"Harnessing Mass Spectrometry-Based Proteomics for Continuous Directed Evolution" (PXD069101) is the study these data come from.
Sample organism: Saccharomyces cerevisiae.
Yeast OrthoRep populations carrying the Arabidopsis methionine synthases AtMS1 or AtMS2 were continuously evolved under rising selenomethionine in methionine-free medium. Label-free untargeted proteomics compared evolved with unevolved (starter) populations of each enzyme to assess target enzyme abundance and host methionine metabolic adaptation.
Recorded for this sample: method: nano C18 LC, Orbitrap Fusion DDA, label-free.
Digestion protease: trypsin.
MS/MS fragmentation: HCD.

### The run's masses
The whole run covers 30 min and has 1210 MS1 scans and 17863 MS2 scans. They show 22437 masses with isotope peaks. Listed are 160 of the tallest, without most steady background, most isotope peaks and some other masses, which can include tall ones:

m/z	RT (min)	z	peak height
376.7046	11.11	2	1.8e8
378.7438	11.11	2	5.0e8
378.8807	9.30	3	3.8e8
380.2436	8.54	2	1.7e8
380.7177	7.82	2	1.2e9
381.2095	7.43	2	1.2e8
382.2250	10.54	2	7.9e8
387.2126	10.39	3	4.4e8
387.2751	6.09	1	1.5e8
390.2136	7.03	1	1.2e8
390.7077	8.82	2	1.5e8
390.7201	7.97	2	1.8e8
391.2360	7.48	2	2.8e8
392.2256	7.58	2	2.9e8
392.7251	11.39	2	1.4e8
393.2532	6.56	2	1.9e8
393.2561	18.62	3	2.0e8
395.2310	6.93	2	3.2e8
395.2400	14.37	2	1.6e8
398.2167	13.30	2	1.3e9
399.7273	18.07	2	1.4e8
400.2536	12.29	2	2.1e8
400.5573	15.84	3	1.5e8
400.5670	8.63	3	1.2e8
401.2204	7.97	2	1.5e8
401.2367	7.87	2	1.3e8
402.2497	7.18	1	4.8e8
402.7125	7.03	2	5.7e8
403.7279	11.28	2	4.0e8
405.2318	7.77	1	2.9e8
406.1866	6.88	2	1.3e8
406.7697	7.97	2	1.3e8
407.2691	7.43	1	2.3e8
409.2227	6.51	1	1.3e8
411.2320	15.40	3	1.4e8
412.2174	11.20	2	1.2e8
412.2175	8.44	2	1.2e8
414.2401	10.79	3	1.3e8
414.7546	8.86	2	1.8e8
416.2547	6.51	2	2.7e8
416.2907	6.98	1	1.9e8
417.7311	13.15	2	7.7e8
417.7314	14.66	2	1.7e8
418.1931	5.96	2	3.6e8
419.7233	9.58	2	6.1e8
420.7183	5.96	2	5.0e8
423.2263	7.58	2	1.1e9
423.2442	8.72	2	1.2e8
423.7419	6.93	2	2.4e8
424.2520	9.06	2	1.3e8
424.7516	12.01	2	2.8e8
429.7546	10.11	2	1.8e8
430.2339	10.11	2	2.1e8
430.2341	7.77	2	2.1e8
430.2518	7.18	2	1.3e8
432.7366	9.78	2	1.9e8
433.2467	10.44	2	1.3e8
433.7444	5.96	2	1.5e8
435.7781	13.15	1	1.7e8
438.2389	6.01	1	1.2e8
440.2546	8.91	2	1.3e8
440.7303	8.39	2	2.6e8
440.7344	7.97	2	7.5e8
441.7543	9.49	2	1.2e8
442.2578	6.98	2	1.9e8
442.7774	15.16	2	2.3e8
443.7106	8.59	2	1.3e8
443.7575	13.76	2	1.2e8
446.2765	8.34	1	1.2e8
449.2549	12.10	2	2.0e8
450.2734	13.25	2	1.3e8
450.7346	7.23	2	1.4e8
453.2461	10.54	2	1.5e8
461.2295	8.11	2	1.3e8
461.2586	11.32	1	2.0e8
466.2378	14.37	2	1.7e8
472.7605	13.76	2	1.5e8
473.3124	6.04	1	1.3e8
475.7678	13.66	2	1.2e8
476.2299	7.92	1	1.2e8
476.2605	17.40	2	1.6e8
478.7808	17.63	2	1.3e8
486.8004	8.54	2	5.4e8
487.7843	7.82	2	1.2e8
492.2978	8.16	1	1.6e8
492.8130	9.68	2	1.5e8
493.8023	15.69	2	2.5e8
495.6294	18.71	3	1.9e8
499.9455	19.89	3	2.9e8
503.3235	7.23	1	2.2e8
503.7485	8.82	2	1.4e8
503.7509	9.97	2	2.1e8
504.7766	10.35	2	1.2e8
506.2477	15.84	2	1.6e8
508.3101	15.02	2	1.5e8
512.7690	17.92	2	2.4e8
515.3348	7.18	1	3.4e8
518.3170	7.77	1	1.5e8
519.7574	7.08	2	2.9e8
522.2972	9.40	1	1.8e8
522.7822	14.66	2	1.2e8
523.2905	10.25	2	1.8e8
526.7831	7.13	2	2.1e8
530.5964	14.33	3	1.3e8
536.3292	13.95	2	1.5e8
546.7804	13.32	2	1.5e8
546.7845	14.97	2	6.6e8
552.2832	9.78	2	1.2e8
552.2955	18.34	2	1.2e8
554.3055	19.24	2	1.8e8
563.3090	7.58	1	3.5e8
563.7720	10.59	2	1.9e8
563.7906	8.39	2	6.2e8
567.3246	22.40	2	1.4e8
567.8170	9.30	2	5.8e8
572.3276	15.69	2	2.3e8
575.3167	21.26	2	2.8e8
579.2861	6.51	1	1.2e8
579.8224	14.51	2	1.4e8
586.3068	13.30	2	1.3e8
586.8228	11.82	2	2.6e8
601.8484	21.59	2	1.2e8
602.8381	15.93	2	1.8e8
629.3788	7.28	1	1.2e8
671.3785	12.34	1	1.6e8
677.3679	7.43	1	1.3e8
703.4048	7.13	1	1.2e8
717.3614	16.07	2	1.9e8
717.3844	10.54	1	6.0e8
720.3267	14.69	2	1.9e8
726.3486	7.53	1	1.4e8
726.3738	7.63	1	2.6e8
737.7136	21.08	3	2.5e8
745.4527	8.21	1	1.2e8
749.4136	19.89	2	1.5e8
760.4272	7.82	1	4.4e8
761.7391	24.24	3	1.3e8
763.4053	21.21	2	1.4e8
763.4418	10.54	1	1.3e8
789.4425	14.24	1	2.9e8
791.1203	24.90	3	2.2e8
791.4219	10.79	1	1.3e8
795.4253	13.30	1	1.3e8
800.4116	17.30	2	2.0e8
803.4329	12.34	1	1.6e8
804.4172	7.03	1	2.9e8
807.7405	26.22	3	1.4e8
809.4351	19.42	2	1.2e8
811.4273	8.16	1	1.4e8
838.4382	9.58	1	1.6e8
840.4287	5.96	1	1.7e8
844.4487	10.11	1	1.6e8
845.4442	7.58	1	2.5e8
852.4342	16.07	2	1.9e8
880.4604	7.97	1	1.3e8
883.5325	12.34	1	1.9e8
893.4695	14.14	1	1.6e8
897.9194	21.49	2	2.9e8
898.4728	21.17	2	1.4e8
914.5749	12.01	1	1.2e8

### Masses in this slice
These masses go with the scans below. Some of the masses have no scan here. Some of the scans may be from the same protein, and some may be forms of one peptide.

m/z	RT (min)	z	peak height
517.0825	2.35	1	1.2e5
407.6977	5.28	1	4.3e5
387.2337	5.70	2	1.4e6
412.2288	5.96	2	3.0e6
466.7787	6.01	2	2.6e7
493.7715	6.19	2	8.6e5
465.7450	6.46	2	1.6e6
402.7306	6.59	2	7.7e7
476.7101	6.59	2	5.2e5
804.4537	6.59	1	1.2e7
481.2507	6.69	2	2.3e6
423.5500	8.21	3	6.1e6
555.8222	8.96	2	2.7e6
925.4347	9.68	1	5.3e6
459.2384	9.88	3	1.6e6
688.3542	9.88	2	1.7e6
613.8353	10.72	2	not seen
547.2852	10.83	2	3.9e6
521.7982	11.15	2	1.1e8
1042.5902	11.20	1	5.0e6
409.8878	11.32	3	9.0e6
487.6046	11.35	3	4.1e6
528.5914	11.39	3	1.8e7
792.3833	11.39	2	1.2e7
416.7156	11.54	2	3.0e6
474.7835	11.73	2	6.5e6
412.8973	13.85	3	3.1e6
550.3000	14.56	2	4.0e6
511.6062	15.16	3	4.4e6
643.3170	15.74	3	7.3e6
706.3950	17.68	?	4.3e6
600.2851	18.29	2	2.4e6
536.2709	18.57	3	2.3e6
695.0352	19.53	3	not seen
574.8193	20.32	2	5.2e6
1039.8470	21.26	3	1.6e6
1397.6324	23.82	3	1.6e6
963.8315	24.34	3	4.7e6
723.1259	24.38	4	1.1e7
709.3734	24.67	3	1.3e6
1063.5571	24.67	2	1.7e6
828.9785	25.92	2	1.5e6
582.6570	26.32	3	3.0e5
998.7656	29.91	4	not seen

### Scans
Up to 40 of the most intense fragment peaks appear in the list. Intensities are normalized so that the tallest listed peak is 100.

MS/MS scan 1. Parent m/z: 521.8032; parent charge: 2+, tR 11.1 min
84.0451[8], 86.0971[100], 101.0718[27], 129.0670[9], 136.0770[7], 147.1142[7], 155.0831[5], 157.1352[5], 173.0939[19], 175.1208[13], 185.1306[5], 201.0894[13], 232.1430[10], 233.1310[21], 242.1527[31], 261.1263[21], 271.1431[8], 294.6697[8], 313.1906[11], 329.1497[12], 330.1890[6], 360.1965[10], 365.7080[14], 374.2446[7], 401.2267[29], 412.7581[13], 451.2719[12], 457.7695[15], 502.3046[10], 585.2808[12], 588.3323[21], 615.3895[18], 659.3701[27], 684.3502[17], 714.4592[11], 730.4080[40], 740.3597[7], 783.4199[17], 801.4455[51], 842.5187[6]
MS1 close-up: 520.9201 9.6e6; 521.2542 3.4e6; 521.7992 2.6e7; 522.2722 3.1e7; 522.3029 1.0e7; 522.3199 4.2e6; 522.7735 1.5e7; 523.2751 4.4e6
Sequences that fit:
1. AEQVIQNIK | 0.95
Fragment annotation: 86.10 = imm(L/I), 101.07 = imm(Q), 173.09 = a2, 615.39 = y5, 201.09 = b2, 329.15 = b3, 714.46 = y6, 502.30 = y4, 84.05 = imm(E-18), 374.24 = y3, 147.11 = y1, 842.52 = y7

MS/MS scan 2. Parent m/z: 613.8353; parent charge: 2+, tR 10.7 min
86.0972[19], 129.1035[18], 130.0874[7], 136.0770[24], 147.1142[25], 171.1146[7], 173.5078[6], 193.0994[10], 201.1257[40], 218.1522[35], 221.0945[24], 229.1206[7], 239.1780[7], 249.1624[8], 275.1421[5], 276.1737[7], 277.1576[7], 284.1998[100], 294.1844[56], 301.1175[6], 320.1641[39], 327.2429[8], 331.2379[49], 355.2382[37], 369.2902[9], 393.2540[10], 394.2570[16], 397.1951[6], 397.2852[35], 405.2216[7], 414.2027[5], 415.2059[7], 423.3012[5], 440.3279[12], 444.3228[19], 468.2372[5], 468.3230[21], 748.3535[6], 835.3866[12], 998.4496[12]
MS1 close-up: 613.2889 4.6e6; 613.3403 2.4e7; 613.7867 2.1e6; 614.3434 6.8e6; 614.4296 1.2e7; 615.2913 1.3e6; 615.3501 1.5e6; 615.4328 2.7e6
Sequences that fit:
1. YLVNGVHEPAK | 0.90
Fragment annotation: 201.13 = y2-17, 218.15 = y2, 147.11 = y1, 136.08 = imm(Y), 86.10 = imm(L/I), 129.10 = y1-18, 249.16 = a2, 130.09 = y1-17, 277.16 = b2

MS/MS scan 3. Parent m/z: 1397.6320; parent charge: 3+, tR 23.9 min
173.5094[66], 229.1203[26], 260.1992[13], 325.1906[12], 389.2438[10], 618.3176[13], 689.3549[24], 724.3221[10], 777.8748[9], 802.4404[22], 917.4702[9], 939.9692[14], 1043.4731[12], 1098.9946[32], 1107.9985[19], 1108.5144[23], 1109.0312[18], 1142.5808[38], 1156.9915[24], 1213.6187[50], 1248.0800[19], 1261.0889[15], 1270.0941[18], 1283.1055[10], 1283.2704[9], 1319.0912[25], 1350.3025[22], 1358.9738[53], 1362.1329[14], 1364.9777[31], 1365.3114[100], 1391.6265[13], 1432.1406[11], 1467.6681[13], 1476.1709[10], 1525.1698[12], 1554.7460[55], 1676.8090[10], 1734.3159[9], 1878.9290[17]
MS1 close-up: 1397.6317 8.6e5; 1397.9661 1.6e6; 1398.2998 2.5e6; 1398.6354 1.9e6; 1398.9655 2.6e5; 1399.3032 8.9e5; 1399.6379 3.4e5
Sequences that fit:
1. VEVT(ph)SEDEKELESAAYDHAEPVQPEDAPQDIANDELK | 0.70
2. VEVTS(ph)EDEKELESAAYDHAEPVQPEDAPQDIANDELK | 0.10
The site of the modification is ambiguous.
Fragment annotation (top candidate): 1365.31 = prec-98^3 iso1, 1554.75 = y14, 1213.62 = y11, 1142.58 = y10, 1364.98 = prec-98^3, 229.12 = b2, 1319.09 = b23^2, 1156.99 = b20^2, 689.35 = y6, 802.44 = y7, 1108.00 = b20-98^2, 1270.09 = b23-98^2, 1878.93 = y17, 939.97 = y17^2, 1362.13 = y25^2, 618.32 = y5, 260.20 = y2, 1391.63 = prec-18^3, 325.19 = int. PVQ, 1525.17 = b27^2, 1043.47 = b19-98^2, 1432.14 = b25^2, 1476.17 = b27-98^2, 389.24 = y3, 1283.11 = y23^2, 917.47 = y8, 777.87 = y14^2

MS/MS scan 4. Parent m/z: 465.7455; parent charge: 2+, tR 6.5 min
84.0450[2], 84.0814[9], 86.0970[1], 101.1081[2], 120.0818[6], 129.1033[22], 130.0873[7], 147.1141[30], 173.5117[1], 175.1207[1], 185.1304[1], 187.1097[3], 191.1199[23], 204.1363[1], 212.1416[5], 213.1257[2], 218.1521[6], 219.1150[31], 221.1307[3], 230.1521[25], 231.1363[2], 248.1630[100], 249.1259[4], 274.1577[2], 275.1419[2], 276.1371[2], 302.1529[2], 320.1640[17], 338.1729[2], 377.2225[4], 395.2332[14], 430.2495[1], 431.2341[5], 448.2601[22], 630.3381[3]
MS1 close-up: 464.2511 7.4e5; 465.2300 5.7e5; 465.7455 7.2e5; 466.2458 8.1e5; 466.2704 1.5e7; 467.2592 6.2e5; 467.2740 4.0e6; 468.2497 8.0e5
Sequences that fit:
1. NSVAQQQR | 0.90
Fragment annotation: 431.23 = y3, 630.34 = y5, 84.05 = imm(Q-17), 175.12 = y1

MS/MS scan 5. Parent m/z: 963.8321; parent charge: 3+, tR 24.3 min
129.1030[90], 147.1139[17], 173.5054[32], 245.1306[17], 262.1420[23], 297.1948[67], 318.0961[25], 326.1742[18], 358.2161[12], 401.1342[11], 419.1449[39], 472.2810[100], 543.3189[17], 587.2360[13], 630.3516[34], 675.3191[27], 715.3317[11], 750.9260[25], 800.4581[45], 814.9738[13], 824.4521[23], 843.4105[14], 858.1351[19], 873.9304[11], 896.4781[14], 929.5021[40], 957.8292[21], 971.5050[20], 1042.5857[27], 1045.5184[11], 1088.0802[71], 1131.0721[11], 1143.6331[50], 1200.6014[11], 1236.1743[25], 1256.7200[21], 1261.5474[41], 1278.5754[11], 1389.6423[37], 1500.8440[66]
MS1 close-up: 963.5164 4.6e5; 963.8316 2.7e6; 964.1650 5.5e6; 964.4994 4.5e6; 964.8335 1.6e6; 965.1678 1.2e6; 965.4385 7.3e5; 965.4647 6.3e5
Sequences that fit:
1. SDDTPAKPSSSGMKPFLTLEGISAPLDK | 0.99
Fragment annotation: 472.28 = y4, 129.10 = y1-18, 1088.08 = y21^2, 297.19 = int. PAK, 1500.84 = y14, 1143.63 = y11, 800.46 = y8, 1261.55 = b13, 929.50 = y9, 419.14 = b4, 1389.64 = b14, 630.35 = y6, 1042.59 = y10, 318.10 = b3, 1236.17 = y24^2, 750.93 = y14^2, 262.14 = y2, 957.83 = prec-18^3, 1256.72 = y12, 858.14 = y25^3, 326.17 = int. PLD, 245.13 = int. PF, 543.32 = y5, 147.11 = y1, 896.48 = y26^3, 814.97 = y15^2, 587.24 = b6, 358.22 = int. PFL, 873.93 = b17^2, 715.33 = b7, 401.13 = b4-18, 1200.60 = b24-18^2, 1045.52 = b20^2

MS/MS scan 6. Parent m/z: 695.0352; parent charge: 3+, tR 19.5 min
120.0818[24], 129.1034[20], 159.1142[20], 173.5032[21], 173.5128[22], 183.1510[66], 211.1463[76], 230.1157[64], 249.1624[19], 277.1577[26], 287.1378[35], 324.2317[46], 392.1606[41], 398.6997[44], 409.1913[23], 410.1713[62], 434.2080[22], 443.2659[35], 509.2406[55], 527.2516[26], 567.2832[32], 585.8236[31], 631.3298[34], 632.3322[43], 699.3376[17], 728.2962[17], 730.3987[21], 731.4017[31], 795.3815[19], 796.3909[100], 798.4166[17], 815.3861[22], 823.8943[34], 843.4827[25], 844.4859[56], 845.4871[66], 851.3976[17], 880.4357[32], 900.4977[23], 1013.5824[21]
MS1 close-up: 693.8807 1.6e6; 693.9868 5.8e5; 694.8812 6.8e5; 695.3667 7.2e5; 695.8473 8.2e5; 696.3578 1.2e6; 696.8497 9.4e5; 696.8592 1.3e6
Sequences that fit:
1. IPLLGPTLEDHTPPEDKPN | 0.90
Fragment annotation: 796.39 = y7, 211.15 = b2, 183.15 = a2, 230.12 = y2, 509.24 = y9-17^2, 324.23 = b3, 398.70 = y7^2, 823.89 = y15^2, 880.44 = y16^2, 567.28 = int. PPEDK, 815.39 = y15-17^2, 795.38 = y14^2, 699.34 = y6

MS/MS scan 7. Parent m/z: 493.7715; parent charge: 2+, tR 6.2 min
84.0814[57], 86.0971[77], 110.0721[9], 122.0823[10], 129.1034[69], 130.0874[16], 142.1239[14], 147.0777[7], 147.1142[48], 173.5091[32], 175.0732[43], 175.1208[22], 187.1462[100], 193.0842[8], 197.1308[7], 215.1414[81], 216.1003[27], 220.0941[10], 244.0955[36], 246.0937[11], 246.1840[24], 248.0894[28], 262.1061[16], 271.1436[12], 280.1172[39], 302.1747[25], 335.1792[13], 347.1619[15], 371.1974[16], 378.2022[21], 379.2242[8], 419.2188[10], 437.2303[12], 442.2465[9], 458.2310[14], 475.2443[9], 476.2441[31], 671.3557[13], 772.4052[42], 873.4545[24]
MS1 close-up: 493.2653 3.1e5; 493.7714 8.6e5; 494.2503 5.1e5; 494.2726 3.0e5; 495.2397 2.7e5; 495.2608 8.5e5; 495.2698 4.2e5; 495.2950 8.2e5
Sequences that fit:
1. ITTTQHASK | 0.99
Fragment annotation: 187.15 = a2, 215.14 = b2, 86.10 = imm(L/I), 129.10 = y1-18, 84.08 = imm(K-17), 147.11 = y1, 772.41 = y7, 873.45 = y8, 130.09 = y1-17, 671.36 = y6, 437.23 = y8^2, 442.25 = y4, 110.07 = imm(H), 197.13 = b2-18

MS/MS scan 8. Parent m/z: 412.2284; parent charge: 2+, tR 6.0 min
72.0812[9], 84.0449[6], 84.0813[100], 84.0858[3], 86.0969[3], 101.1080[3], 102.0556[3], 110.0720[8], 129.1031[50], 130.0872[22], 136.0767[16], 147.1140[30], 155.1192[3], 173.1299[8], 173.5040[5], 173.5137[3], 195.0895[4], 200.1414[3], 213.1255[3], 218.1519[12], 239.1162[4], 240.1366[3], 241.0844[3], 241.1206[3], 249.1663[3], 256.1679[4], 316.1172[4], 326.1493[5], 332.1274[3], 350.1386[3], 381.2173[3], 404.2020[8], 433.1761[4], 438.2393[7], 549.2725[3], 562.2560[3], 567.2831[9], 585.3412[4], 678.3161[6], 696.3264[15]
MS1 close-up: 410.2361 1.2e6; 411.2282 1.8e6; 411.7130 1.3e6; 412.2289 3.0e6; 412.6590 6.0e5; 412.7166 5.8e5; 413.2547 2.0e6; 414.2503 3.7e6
Sequences that fit:
1. RAASYGAK | 0.35
2. THPNNIK | 0.30
Another sequence also explains some of the peaks.
Fragment annotation (top candidate): 84.08 = imm(K-17), 129.10 = y1-18, 147.11 = y1, 130.09 = y1-17, 136.08 = imm(Y), 218.15 = y2, 438.24 = y4, 200.14 = y2-18, 549.27 = b5, 101.11 = imm(K)

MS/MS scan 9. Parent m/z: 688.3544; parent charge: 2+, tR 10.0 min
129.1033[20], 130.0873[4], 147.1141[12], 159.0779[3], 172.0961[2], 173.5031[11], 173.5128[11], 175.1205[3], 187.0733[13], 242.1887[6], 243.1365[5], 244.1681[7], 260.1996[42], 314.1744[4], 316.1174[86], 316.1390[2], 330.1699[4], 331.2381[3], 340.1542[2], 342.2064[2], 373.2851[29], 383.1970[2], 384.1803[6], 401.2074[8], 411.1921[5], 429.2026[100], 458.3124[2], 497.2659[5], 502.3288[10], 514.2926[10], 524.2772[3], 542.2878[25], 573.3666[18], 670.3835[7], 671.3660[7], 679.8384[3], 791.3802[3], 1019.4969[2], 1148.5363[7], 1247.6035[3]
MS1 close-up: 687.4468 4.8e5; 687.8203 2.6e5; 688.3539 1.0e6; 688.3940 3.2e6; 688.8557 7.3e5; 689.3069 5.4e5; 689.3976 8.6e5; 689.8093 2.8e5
Sequences that fit:
1. KVEDIC(cam)NEQIK | 0.99
Fragment annotation: 260.20 = y2, 129.10 = y1-18, 147.11 = y1, 1148.54 = y9, 242.19 = y2-18, 130.09 = y1-17, 1247.60 = y10, 791.38 = y6, 679.84 = prec-17^2, 1019.50 = y8

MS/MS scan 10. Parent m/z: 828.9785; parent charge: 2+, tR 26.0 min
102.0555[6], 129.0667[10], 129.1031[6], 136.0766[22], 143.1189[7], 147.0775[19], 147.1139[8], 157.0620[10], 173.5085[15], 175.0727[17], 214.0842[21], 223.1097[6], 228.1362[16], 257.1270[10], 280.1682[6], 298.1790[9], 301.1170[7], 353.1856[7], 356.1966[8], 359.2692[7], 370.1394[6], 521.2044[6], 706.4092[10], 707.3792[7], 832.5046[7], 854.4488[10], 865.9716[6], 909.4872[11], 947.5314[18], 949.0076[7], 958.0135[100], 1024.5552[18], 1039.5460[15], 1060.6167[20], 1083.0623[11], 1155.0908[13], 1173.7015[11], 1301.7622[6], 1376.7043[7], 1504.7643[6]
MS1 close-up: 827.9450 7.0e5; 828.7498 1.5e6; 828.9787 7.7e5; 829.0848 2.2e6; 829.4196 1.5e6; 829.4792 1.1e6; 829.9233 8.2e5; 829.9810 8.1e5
Sequences that fit:
1. VQQQLIDSAAMILVK | 0.75
Fragment annotation: 1060.62 = y10, 947.53 = y9, 228.14 = b2, 1173.70 = y11, 706.41 = y13-18^2, 356.20 = b3, 147.11 = y1, 832.50 = y8, 359.27 = y3, 129.10 = y1-18, 1301.76 = y12

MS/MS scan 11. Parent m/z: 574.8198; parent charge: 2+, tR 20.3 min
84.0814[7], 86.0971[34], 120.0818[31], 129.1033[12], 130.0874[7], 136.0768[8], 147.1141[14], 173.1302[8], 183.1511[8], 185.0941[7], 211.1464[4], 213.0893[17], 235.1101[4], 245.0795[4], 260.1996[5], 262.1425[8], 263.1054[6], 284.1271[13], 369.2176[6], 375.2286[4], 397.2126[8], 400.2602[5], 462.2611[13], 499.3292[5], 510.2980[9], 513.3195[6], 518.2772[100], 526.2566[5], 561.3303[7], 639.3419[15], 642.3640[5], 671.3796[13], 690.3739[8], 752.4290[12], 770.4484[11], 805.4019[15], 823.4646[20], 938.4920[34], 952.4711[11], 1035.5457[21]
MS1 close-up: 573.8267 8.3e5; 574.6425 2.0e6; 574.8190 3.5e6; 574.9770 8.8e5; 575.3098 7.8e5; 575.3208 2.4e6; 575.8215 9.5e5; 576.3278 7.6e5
Sequences that fit:
1. IPDAIESYIK | 0.99
Fragment annotation: 518.28 = y9^2, 86.10 = imm(L/I), 938.49 = y8, 1035.55 = y9, 823.46 = y7, 213.09 = int. PD, 639.34 = b6, 147.11 = y1, 284.13 = int. PDA, 752.43 = y6, 129.10 = y1-18, 510.30 = b5, 183.15 = a2, 136.08 = imm(Y), 397.21 = b4, 84.08 = imm(K-17), 185.09 = int. PD-28, 130.09 = y1-17, 369.22 = a4, 260.20 = y2, 526.26 = int. PDAIE, 211.15 = b2

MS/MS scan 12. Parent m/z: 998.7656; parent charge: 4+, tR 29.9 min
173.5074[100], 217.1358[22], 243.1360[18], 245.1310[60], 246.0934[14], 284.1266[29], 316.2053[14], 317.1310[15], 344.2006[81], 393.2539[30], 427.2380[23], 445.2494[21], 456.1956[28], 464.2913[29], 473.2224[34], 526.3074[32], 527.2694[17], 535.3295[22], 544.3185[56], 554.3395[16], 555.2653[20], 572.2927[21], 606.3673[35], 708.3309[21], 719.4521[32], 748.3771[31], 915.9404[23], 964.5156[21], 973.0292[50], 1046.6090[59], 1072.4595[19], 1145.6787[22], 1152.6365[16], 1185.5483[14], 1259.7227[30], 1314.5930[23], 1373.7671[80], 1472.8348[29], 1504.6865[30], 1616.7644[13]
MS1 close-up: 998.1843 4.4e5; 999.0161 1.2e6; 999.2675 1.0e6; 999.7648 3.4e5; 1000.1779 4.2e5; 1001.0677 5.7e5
Sequences that fit: not identified

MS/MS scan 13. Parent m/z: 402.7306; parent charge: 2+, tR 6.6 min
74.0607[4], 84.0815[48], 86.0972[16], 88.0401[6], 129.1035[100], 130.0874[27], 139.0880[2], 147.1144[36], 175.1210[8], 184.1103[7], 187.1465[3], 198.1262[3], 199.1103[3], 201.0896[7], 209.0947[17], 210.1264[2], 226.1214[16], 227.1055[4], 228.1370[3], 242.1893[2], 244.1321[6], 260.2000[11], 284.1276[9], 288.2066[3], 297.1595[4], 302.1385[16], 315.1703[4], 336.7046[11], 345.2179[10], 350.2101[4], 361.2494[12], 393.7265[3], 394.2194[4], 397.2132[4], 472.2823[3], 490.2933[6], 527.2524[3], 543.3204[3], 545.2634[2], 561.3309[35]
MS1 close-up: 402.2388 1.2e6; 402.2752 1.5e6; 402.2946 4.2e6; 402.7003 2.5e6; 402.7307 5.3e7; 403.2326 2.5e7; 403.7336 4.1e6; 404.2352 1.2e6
Sequences that fit:
1. DKAETLK | 0.99
Fragment annotation: 129.10 = y1-18, 84.08 = imm(K-17), 147.11 = y1, 561.33 = y5, 130.09 = y1-17, 302.14 = int. AET, 86.10 = imm(L/I), 226.12 = b2-18, 361.25 = y3, 260.20 = y2, 336.70 = y6-17^2, 345.22 = y6^2, 284.13 = int. AET-18, 201.09 = int. AE, 88.04 = a1, 244.13 = b2, 490.29 = y4, 227.11 = b2-17, 297.16 = b3-18, 394.22 = prec-17^2, 74.06 = imm(T), 315.17 = b3, 472.28 = y4-18, 543.32 = y5-18, 393.73 = prec-18^2, 527.25 = b5-18, 545.26 = b5, 242.19 = y2-18

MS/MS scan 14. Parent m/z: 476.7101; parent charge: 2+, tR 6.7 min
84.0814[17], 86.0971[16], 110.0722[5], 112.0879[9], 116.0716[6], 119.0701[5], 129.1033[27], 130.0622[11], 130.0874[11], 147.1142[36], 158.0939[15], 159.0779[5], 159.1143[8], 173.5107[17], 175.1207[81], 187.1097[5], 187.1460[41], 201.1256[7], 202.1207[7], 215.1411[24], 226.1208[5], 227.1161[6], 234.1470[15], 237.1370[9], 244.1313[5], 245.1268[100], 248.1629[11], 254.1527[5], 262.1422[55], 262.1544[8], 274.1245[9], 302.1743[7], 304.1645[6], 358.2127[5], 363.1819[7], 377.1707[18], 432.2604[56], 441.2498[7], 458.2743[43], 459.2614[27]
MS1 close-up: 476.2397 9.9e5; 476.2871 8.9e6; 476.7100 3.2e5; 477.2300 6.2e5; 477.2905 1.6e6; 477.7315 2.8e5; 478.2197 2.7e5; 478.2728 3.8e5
Sequences that fit:
1. SVENEC(cam)SK | 0.90
Fragment annotation: 147.11 = y1, 129.10 = y1-18, 84.08 = imm(K-17), 234.15 = y2, 130.09 = y1-17, 159.11 = a2, 187.11 = b2

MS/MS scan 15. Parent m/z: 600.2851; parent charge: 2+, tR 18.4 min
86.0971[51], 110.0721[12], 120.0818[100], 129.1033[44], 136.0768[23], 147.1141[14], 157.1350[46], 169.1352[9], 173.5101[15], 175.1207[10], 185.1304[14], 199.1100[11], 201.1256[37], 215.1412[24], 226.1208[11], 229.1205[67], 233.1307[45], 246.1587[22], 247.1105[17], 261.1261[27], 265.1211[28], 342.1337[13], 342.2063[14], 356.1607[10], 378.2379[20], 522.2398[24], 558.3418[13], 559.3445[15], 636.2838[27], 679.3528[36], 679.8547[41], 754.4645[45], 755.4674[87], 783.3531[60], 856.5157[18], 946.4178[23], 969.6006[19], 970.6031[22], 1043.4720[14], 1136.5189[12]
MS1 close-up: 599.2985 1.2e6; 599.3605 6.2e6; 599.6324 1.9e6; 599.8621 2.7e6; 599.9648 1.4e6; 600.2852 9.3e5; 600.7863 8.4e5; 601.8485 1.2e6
Sequences that fit:
1. GVPYFGMSDAR | 0.99
Fragment annotation: 120.08 = imm(F), 783.35 = y7, 129.10 = a2, 636.28 = y6, 522.24 = y9^2, 946.42 = y8, 136.08 = imm(Y), 246.16 = y2, 1043.47 = y9, 175.12 = y1

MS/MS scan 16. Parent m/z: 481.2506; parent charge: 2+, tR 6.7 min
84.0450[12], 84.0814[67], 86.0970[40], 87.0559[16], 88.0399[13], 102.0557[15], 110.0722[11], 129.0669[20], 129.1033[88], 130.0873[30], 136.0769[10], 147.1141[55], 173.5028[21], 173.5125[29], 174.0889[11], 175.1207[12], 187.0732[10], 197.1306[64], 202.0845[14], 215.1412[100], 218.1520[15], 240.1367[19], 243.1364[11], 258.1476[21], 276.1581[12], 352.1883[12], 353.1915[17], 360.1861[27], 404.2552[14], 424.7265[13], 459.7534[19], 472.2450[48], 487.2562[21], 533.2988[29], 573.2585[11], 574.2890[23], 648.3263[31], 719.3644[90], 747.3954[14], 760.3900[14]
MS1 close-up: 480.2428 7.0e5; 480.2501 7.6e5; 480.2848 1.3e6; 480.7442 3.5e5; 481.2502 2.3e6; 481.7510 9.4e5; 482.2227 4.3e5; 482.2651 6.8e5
Sequences that fit:
1. EIADEKEK | 0.99
Fragment annotation: 215.14 = a2, 719.36 = y6, 129.10 = y1-18, 84.08 = imm(K-17), 147.11 = y1, 472.25 = prec-18^2, 86.10 = imm(L/I), 648.33 = y5, 130.09 = y1-17, 533.30 = y4, 360.19 = y6^2, 258.15 = y2-18, 102.06 = a1, 404.26 = y3, 88.04 = imm(D), 276.16 = y2, 84.05 = imm(E-18), 243.14 = b2, 187.07 = int. AD

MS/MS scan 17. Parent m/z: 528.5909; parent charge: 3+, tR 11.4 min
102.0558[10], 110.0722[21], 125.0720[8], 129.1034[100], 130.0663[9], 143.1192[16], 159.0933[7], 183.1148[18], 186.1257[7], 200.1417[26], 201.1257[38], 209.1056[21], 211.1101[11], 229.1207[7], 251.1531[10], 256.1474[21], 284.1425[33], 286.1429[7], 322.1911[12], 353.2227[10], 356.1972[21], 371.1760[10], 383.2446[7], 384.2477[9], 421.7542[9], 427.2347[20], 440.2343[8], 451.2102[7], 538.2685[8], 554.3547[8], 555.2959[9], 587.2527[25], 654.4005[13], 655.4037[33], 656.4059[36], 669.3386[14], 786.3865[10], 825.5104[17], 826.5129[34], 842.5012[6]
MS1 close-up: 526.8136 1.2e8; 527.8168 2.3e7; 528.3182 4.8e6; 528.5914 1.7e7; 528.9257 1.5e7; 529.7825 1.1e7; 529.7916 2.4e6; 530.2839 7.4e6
Sequences that fit:
1. AKPWSTDENQAHIS | 0.90
Fragment annotation: 201.13 = y2-18, 200.14 = b2, 587.25 = int. PWSTD, 356.20 = y3, 110.07 = imm(H), 427.23 = y4, 183.11 = b2-17, 669.34 = y6, 322.19 = int. AHI, 786.39 = b7, 102.06 = imm(E), 371.18 = int. PWS, 555.30 = y5, 538.27 = y5-17, 159.09 = imm(W), 451.21 = int. NQAH

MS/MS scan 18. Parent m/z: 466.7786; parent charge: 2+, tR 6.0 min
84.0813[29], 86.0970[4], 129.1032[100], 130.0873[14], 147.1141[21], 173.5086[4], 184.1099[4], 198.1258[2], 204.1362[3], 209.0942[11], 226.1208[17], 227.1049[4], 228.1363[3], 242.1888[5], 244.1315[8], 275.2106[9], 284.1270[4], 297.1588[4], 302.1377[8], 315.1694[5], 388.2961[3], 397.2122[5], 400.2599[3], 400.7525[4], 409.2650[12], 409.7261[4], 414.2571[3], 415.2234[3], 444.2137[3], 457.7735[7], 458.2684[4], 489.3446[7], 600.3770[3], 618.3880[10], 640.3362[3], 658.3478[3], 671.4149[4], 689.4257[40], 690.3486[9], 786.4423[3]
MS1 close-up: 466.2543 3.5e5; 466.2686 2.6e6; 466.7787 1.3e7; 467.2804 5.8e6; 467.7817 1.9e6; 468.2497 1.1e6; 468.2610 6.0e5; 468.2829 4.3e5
Compared with scan 13, this peptide measures about 128.10 Da heavier. Recurring here: that scan's b2, b3 and y1. Moved by the same mass, divided by the ion's charge: that scan's y2 to 388.30 (y3 here), y3 to 489.34 (y4 here), y4 to 618.39 (y5 here), y5 to 689.43 (y6 here), y6^2 to 409.27 (y7^2 here).
Sequences that fit:
1. DKAETLKK | 0.99
Fragment annotation: 129.10 = y1-18, 689.43 = y6, 84.08 = imm(K-17), 147.11 = y1, 226.12 = b2-18, 130.09 = y1-17, 409.27 = y7^2, 618.39 = y5, 275.21 = y2, 244.13 = b2, 302.14 = int. AET, 489.34 = y4, 457.77 = prec-18^2, 242.19 = int. LK, 315.17 = b3, 458.27 = prec-17^2, 671.41 = y6-18, 400.75 = y7-17^2, 297.16 = b3-18, 86.10 = imm(L/I), 284.13 = int. AET-18, 227.10 = b2-17, 388.30 = y3, 640.34 = b6-18, 600.38 = y5-18, 658.35 = b6, 444.21 = b4, 415.22 = int. AETL, 786.44 = b7, 400.26 = y7-18^2

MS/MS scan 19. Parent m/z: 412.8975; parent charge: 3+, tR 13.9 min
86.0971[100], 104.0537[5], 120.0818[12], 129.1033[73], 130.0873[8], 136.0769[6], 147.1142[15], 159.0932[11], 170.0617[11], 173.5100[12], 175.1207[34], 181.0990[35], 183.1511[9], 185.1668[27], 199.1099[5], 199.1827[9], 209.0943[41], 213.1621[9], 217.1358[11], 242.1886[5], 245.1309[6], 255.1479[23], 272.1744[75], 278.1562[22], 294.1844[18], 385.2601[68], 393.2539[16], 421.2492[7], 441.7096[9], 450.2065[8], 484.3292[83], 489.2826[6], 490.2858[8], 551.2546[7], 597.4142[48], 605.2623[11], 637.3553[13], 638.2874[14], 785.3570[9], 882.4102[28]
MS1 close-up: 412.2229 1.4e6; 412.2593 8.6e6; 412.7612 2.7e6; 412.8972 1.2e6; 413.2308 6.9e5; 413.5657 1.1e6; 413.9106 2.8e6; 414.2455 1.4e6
Sequences that fit:
1. ILKPFSTGDMK | 0.99
Fragment annotation: 86.10 = imm(L/I), 129.10 = y1-18, 882.41 = y8, 278.16 = y2, 147.11 = y1, 638.29 = y6, 120.08 = imm(F), 605.26 = int. PFSTGD, 441.71 = y8^2, 785.36 = y7, 199.18 = a2, 450.21 = y4, 130.09 = y1-17, 551.25 = y5, 104.05 = imm(M)

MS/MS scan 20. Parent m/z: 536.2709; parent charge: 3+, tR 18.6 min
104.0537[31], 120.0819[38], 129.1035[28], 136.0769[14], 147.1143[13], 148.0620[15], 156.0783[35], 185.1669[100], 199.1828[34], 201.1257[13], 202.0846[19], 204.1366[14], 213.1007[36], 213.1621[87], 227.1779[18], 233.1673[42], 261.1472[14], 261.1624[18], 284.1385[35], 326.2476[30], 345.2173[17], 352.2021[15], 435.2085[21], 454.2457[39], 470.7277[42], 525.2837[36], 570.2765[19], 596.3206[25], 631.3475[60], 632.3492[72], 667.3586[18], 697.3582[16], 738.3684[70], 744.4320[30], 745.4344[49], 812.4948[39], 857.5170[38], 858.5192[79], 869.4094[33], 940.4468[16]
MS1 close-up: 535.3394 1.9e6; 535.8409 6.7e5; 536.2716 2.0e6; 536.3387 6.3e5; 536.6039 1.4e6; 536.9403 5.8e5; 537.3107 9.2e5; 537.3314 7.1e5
Sequences that fit:
1. THLMSPAMAAAAGIAGH | 0.99
Fragment annotation: 738.37 = b7, 470.73 = b9^2, 454.25 = y5, 525.28 = y6, 213.10 = y2, 284.14 = y3, 156.08 = y1, 869.41 = b8, 104.05 = imm(M), 596.32 = y7, 435.21 = b8^2, 570.28 = b5, 667.36 = y8, 940.45 = b9, 352.20 = b3

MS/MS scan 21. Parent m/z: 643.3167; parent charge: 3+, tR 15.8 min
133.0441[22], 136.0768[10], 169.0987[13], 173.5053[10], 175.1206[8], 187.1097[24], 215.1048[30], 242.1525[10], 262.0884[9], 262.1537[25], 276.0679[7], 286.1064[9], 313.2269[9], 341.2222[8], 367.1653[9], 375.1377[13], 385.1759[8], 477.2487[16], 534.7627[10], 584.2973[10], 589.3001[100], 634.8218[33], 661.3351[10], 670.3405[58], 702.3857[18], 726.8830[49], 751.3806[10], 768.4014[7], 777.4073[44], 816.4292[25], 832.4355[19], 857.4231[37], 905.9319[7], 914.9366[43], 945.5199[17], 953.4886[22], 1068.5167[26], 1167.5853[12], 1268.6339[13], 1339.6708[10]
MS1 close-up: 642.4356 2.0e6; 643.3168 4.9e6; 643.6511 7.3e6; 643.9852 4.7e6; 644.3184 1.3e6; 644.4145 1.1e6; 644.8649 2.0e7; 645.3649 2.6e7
Sequences that fit:
1. VDC(cam)TLATVDHNIPTESR | 0.99
Fragment annotation: 589.30 = y5, 670.34 = y12^2, 726.88 = y13^2, 777.41 = y14^2, 914.94 = y16^2, 857.42 = y15^2, 634.82 = y11^2, 215.10 = b2, 1068.52 = y9, 816.43 = y7, 262.15 = y2, 187.11 = a2, 133.04 = imm(C(cam)), 953.49 = y8, 702.39 = y6, 477.25 = y8^2, 375.14 = b3, 1268.63 = y11, 1167.59 = y10, 1339.67 = y12, 584.30 = y10^2, 534.76 = y9^2, 661.34 = y12-18^2, 262.09 = int. C(cam)T, 175.12 = y1, 276.07 = int. DC(cam), 905.93 = y16-18^2, 768.40 = y14-18^2

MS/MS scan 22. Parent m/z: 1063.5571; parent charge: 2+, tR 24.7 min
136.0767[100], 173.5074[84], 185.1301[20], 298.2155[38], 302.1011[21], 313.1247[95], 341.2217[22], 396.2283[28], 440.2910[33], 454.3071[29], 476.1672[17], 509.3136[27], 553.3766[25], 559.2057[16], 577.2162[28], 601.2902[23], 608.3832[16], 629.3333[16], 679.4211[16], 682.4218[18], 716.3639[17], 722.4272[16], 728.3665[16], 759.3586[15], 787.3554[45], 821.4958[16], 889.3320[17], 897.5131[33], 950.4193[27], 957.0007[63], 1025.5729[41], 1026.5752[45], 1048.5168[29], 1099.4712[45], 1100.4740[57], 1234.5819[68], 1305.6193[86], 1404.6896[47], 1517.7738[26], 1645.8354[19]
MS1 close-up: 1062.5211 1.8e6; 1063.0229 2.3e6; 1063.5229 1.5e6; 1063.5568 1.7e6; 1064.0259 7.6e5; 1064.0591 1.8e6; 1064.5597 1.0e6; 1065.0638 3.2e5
Sequences that fit:
1. AAAPGIQLVAGEGFQSPLEDR | 0.90
Fragment annotation: 1305.62 = y12, 1234.58 = y11, 957.00 = y18^2, 1404.69 = y13, 454.31 = int. IQLV, 1048.52 = y9, 396.23 = int. PGIQ, 509.31 = int. PGIQL, 1517.77 = y14, 341.22 = int. QLV, 1645.84 = y15, 716.36 = y6, 821.50 = b9, 722.43 = b8, 629.33 = y5, 608.38 = int. PGIQLV

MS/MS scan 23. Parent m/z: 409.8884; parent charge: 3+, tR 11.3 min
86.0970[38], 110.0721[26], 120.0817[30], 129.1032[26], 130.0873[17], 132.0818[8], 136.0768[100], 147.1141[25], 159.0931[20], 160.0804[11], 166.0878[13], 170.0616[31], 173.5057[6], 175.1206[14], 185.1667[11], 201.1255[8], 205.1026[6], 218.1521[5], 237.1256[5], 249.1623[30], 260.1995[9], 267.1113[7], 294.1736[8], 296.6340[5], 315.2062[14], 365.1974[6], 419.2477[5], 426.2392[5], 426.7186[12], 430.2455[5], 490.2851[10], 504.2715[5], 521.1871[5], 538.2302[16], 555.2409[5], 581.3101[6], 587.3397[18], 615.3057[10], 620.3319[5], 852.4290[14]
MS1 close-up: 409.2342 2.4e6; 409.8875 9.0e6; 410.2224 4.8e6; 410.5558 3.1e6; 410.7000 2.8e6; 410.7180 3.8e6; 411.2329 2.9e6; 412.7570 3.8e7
Sequences that fit:
1. YLVN(deam)GVHEPAK | 0.95
Fragment annotation: 136.08 = imm(Y), 86.10 = imm(L/I), 249.16 = a2, 110.07 = imm(H), 129.10 = y1-18, 147.11 = y1, 130.09 = y1-17, 315.21 = y3, 852.43 = y8, 426.72 = y8^2, 201.13 = y2-17, 267.11 = int. HE, 581.31 = y5, 426.24 = y4-18, 218.15 = y2

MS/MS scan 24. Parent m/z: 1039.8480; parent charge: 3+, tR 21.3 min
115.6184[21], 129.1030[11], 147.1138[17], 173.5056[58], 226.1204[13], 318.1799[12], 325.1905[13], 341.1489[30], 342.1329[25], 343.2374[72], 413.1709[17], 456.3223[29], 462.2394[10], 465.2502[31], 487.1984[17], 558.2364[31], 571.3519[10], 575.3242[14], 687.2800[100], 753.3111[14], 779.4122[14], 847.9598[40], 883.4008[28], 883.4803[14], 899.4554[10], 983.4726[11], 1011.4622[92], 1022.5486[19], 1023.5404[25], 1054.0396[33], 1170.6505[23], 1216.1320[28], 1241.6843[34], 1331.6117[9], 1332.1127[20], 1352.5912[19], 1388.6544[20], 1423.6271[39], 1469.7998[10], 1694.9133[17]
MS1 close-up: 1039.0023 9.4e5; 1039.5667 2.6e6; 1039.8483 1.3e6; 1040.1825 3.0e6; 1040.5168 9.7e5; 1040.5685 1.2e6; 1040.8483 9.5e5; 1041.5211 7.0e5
Sequences that fit:
1. AYDHAEPVQPEDAPQDIANDELKDIPVK | 0.99
Fragment annotation: 687.28 = b6, 1011.46 = b9, 343.24 = y3, 847.96 = y15^2, 1423.63 = b13, 1241.68 = y11, 1054.04 = y19^2, 558.24 = b5, 341.15 = int. PQD, 456.32 = y4, 1216.13 = y22^2, 883.40 = b8, 342.13 = int. PED, 1170.65 = y10, 1332.11 = b24^2 iso1, 1352.59 = b12, 413.17 = int. PEDA, 487.20 = b4, 1694.91 = y15, 147.11 = y1, 883.48 = y16^2, 226.12 = int. QP, 325.19 = int. PVQ, 129.10 = y1-18, 983.47 = a9, 1469.80 = y13, 571.35 = y5, 1331.61 = b24^2

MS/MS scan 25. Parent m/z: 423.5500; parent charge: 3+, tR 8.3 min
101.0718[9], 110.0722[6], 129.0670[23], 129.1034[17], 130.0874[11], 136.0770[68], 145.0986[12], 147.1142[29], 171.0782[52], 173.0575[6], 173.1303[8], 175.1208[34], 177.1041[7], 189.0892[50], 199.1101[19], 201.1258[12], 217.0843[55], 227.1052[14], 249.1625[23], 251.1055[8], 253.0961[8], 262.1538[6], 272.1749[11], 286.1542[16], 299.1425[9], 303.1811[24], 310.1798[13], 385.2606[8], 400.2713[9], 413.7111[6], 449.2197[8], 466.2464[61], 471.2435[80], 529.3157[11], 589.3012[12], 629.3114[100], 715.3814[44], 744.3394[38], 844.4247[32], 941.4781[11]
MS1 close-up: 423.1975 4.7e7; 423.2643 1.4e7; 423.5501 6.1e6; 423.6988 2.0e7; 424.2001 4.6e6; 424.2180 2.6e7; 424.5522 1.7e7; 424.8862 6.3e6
Against scan 21, this peptide measures about 659.30 Da lighter. Shared peaks include scan 21's y1, y2 and y5.
Sequences that fit:
1. TVDHNIPTESR | 0.80
Fragment annotation: 175.12 = y1, 201.13 = b2, 589.30 = y5, 173.13 = a2, 262.15 = y2, 110.07 = imm(H)

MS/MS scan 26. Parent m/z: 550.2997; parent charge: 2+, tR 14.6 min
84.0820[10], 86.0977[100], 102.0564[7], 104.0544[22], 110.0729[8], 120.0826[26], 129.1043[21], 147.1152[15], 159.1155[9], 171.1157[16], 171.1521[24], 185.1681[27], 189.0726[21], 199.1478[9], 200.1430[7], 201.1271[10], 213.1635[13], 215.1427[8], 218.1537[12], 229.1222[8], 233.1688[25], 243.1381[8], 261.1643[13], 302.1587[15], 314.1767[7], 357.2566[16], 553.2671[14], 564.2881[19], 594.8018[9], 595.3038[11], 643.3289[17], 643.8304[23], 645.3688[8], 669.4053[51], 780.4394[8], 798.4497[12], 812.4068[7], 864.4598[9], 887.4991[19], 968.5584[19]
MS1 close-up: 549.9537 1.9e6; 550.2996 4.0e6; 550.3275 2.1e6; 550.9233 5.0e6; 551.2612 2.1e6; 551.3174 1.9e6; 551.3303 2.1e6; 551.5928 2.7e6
Sequences that fit:
1. MGLEPNTPLK | 0.99
Fragment annotation: 86.10 = imm(L/I), 669.41 = y6, 104.05 = imm(M), 189.07 = b2, 129.10 = y1-18, 968.56 = y9, 357.26 = y3, 171.12 = int. GL, 302.16 = b3, 147.12 = y1, 798.45 = y7, 84.08 = imm(K-17), 243.14 = int. LE, 780.44 = y7-18, 215.14 = int. LE-28, 102.06 = imm(E)

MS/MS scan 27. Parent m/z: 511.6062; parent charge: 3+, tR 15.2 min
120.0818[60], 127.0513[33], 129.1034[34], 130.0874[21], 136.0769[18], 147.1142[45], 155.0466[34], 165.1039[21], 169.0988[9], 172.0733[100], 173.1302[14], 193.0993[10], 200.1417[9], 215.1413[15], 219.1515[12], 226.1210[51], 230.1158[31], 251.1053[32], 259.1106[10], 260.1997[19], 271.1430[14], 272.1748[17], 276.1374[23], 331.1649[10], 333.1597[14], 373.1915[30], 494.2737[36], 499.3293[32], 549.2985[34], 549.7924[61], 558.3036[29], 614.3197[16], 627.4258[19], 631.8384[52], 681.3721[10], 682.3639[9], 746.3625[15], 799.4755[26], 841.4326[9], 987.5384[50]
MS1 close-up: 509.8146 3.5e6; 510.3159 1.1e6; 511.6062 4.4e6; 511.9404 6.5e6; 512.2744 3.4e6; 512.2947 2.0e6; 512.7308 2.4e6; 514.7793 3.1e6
Sequences that fit:
1. GNVFQGMGDKPAAIK | 0.99
Fragment annotation: 172.07 = b2, 549.79 = y11-17^2, 120.08 = imm(F), 631.84 = y12^2, 987.54 = y10, 147.11 = y1, 494.27 = y10^2, 129.10 = y1-18, 549.30 = y11-18^2, 155.05 = b2-17, 499.33 = y5, 558.30 = y11^2, 799.48 = y8, 276.14 = int. FQ, 130.09 = y1-17, 260.20 = y2, 627.43 = y6, 271.14 = b3, 333.16 = int. FQG, 681.37 = y13^2, 169.10 = int. PA

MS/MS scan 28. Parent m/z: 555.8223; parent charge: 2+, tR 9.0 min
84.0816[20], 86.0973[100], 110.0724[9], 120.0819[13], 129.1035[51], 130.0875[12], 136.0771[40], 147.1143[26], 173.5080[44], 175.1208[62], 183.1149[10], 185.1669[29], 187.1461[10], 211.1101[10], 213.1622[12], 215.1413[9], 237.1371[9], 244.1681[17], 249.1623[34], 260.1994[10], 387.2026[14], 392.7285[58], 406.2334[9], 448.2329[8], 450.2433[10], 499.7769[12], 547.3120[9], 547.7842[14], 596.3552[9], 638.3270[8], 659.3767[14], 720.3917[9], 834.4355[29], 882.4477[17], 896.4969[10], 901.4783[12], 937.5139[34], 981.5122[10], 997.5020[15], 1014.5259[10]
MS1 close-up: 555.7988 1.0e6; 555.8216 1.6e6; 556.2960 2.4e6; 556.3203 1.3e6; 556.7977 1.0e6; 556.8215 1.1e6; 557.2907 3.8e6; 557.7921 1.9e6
Sequences that fit:
1. LTSNVLQHAK | 0.90
Fragment annotation: 86.10 = imm(L/I), 129.10 = y1-18, 147.11 = y1, 84.08 = imm(K-17), 130.09 = y1-17, 896.50 = y8, 450.24 = int. LQHA, 187.15 = a2, 110.07 = imm(H), 547.31 = prec-17^2, 215.14 = b2, 596.36 = y5

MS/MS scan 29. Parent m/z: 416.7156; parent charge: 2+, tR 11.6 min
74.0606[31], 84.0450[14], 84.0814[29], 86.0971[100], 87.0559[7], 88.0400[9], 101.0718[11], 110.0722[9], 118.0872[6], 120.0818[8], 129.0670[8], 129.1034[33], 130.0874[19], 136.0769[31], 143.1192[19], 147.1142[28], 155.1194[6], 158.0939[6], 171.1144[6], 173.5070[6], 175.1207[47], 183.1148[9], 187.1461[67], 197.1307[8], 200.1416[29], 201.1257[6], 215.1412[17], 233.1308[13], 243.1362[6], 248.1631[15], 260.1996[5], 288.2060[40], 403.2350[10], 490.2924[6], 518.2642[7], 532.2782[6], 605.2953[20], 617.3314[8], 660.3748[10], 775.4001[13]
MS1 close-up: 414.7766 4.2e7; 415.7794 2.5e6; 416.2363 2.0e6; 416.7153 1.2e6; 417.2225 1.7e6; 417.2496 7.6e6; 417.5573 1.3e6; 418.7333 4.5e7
Sequences that fit:
1. NLSDDLR | 0.99
Fragment annotation: 86.10 = imm(L/I), 175.12 = y1, 288.21 = y2, 200.14 = a2, 605.30 = y5, 403.24 = y3, 88.04 = imm(D), 518.26 = y4, 87.06 = a1, 158.09 = y1-17

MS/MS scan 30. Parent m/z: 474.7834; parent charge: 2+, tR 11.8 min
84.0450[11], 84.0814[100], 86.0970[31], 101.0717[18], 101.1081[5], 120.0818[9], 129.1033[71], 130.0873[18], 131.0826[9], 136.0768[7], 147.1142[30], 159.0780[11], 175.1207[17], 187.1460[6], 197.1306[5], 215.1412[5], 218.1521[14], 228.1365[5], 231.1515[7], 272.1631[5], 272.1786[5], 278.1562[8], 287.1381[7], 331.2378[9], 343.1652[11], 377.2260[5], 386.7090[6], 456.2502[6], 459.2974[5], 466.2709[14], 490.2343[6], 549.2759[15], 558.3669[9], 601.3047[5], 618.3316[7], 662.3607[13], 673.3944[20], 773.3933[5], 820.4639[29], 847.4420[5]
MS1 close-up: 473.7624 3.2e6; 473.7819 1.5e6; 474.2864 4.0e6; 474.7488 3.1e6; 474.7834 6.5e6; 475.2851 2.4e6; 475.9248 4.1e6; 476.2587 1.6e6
Sequences that fit:
1. KFDVQLAK | 0.99
Fragment annotation: 84.08 = imm(K-17), 129.10 = y1-18, 86.10 = imm(L/I), 147.11 = y1, 820.46 = y7, 673.39 = y6, 101.07 = imm(Q), 130.09 = y1-17, 218.15 = y2, 466.27 = prec-17^2, 84.05 = imm(Q-17), 343.17 = int. DVQ, 331.24 = y3, 558.37 = y5, 120.08 = imm(F), 618.33 = b5, 490.23 = int. FDVQ, 456.25 = int. DVQL, 601.30 = b5-17, 459.30 = y4, 101.11 = a1

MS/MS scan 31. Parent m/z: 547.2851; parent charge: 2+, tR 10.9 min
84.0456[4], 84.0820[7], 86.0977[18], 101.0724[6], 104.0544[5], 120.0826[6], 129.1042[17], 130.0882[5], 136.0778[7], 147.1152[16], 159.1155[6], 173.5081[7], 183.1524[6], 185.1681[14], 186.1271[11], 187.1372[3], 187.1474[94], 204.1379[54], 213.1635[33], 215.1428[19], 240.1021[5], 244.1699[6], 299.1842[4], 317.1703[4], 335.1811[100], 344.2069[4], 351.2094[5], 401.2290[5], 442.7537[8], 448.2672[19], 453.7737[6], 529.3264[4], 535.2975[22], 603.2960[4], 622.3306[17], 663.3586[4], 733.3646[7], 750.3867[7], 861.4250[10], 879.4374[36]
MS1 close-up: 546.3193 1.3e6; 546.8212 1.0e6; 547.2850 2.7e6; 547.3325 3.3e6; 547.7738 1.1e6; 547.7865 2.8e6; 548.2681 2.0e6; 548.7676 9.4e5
Sequences that fit:
1. TIEQSPSFGK | 0.99
Fragment annotation: 187.15 = a2, 204.14 = y2, 879.44 = y8, 535.30 = y5, 215.14 = b2, 86.10 = imm(L/I), 129.10 = y1-18, 622.33 = y6, 147.12 = y1, 186.13 = y2-18, 861.43 = y8-18, 750.39 = y7, 84.08 = imm(K-17), 733.36 = y7-17, 101.07 = imm(Q), 120.08 = imm(F), 351.21 = y3, 130.09 = y1-17, 84.05 = imm(E-18)

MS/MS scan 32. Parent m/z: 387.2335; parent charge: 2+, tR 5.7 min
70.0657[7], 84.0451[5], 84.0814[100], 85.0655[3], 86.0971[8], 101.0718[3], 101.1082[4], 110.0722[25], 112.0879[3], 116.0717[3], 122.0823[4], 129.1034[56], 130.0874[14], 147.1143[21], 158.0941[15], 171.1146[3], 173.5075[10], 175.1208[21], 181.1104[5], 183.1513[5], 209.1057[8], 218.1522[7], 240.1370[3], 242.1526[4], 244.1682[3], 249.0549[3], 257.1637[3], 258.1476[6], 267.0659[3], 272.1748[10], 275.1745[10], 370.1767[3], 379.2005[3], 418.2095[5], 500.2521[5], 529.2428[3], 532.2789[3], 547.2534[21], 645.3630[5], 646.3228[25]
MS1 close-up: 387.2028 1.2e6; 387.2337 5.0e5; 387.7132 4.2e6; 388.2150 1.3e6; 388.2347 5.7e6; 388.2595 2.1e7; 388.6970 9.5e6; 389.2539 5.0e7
Sequences that fit:
1. KAANIEK | 0.40
2. KAADAGLK | 0.20
Another sequence also explains some of the peaks.
Fragment annotation (top candidate): 84.08 = imm(K-17), 129.10 = y1-18, 147.11 = y1, 130.09 = y1-17, 86.10 = imm(L/I), 258.15 = y2-18, 645.36 = y6, 84.05 = imm(E-18), 101.11 = a1

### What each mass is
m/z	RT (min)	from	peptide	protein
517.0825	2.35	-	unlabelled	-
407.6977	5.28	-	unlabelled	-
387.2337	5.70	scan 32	KAANIEK (only a guess)	-
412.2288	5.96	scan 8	RAASYGAK (only a guess)	-
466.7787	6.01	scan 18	DKAETLKK	GPM1
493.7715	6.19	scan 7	ITTTQHASK	BAT2
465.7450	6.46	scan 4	NSVAQQQR	GPH1
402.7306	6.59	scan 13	DKAETLK	GPM1
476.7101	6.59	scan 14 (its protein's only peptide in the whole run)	SVENEC(cam)SK	MDM35 (rests on one peptide)
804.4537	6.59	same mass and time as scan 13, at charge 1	DKAETLK	GPM1
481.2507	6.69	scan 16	EIADEKEK	GSF2
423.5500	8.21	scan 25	TVDHNIPTESR (uncertain)	LEU1, if the peptide is right
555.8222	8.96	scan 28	LTSNVLQHAK	SER3
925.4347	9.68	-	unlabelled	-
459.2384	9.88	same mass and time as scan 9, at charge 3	KVEDIC(cam)NEQIK	ALA1
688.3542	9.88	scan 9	KVEDIC(cam)NEQIK	ALA1
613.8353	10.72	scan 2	YLVNGVHEPAK	TIF5
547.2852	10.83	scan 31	TIEQSPSFGK	ATP3
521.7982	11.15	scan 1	AEQVIQNIK	HMF1
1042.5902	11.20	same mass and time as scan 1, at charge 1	AEQVIQNIK	HMF1
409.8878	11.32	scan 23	YLVN(deam)GVHEPAK	TIF5
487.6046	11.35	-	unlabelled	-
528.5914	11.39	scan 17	AKPWSTDENQAHIS	ARG1
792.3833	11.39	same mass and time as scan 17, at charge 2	AKPWSTDENQAHIS	ARG1
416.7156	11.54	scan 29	NLSDDLR	ERG12
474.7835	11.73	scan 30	KFDVQLAK	SEC14
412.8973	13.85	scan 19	ILKPFSTGDMK	SER3
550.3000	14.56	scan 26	MGLEPNTPLK	LEU1
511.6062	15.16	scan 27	GNVFQGMGDKPAAIK	ALA1
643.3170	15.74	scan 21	VDC(cam)TLATVDHNIPTESR	LEU1
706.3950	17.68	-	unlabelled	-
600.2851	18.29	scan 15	GVPYFGMSDAR	LEU1
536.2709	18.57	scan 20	THLMSPAMAAAAGIAGH	LEU1
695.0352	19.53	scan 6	IPLLGPTLEDHTPPEDKPN	QCR10
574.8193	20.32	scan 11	IPDAIESYIK	CHC1
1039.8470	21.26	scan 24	AYDHAEPVQPEDAPQDIANDELKDIPVK	LEU1
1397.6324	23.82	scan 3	VEVT(ph)SEDEKELESAAYDHAEPVQPEDAPQDIANDELK (uncertain)	LEU1, if the peptide is right
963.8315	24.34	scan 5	SDDTPAKPSSSGMKPFLTLEGISAPLDK	LEU1
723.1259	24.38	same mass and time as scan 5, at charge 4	SDDTPAKPSSSGMKPFLTLEGISAPLDK	LEU1
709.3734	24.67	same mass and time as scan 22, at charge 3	AAAPGIQLVAGEGFQSPLEDR	GSF2
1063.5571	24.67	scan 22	AAAPGIQLVAGEGFQSPLEDR	GSF2
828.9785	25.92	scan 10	VQQQLIDSAAMILVK (uncertain)	-
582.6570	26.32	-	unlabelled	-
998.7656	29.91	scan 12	unlabelled	-

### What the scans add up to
- Scans 5, 15, 20, 21, 24 and 26: 6 peptides of 3-isopropylmalate dehydratase (LEU1, P07264). These scans cover residues 61-77, 107-117, 339-348, 456-472 and 505-560 of its 779 residues. Scans 3 and 25 may belong here too.
- Scans 9 and 27: 2 peptides of Alanine--tRNA ligase, mitochondrial (ALA1, P40825). These scans cover residues 672-682 and 953-967 of its 983 residues.
- Scans 13 and 18: 2 peptides of Phosphoglycerate mutase 1 (GPM1, P00950). These scans cover residues 97-104 of its 247 residues.
- Scans 16 and 22: 2 peptides of Glucose-signaling factor 2 (GSF2, Q04697). These scans cover residues 286-306 and 377-384 of its 403 residues.
- Scans 19 and 28: 2 peptides of D-3-phosphoglycerate dehydrogenase 1 (SER3, P40054). These scans cover residues 50-60 and 112-121 of its 469 residues.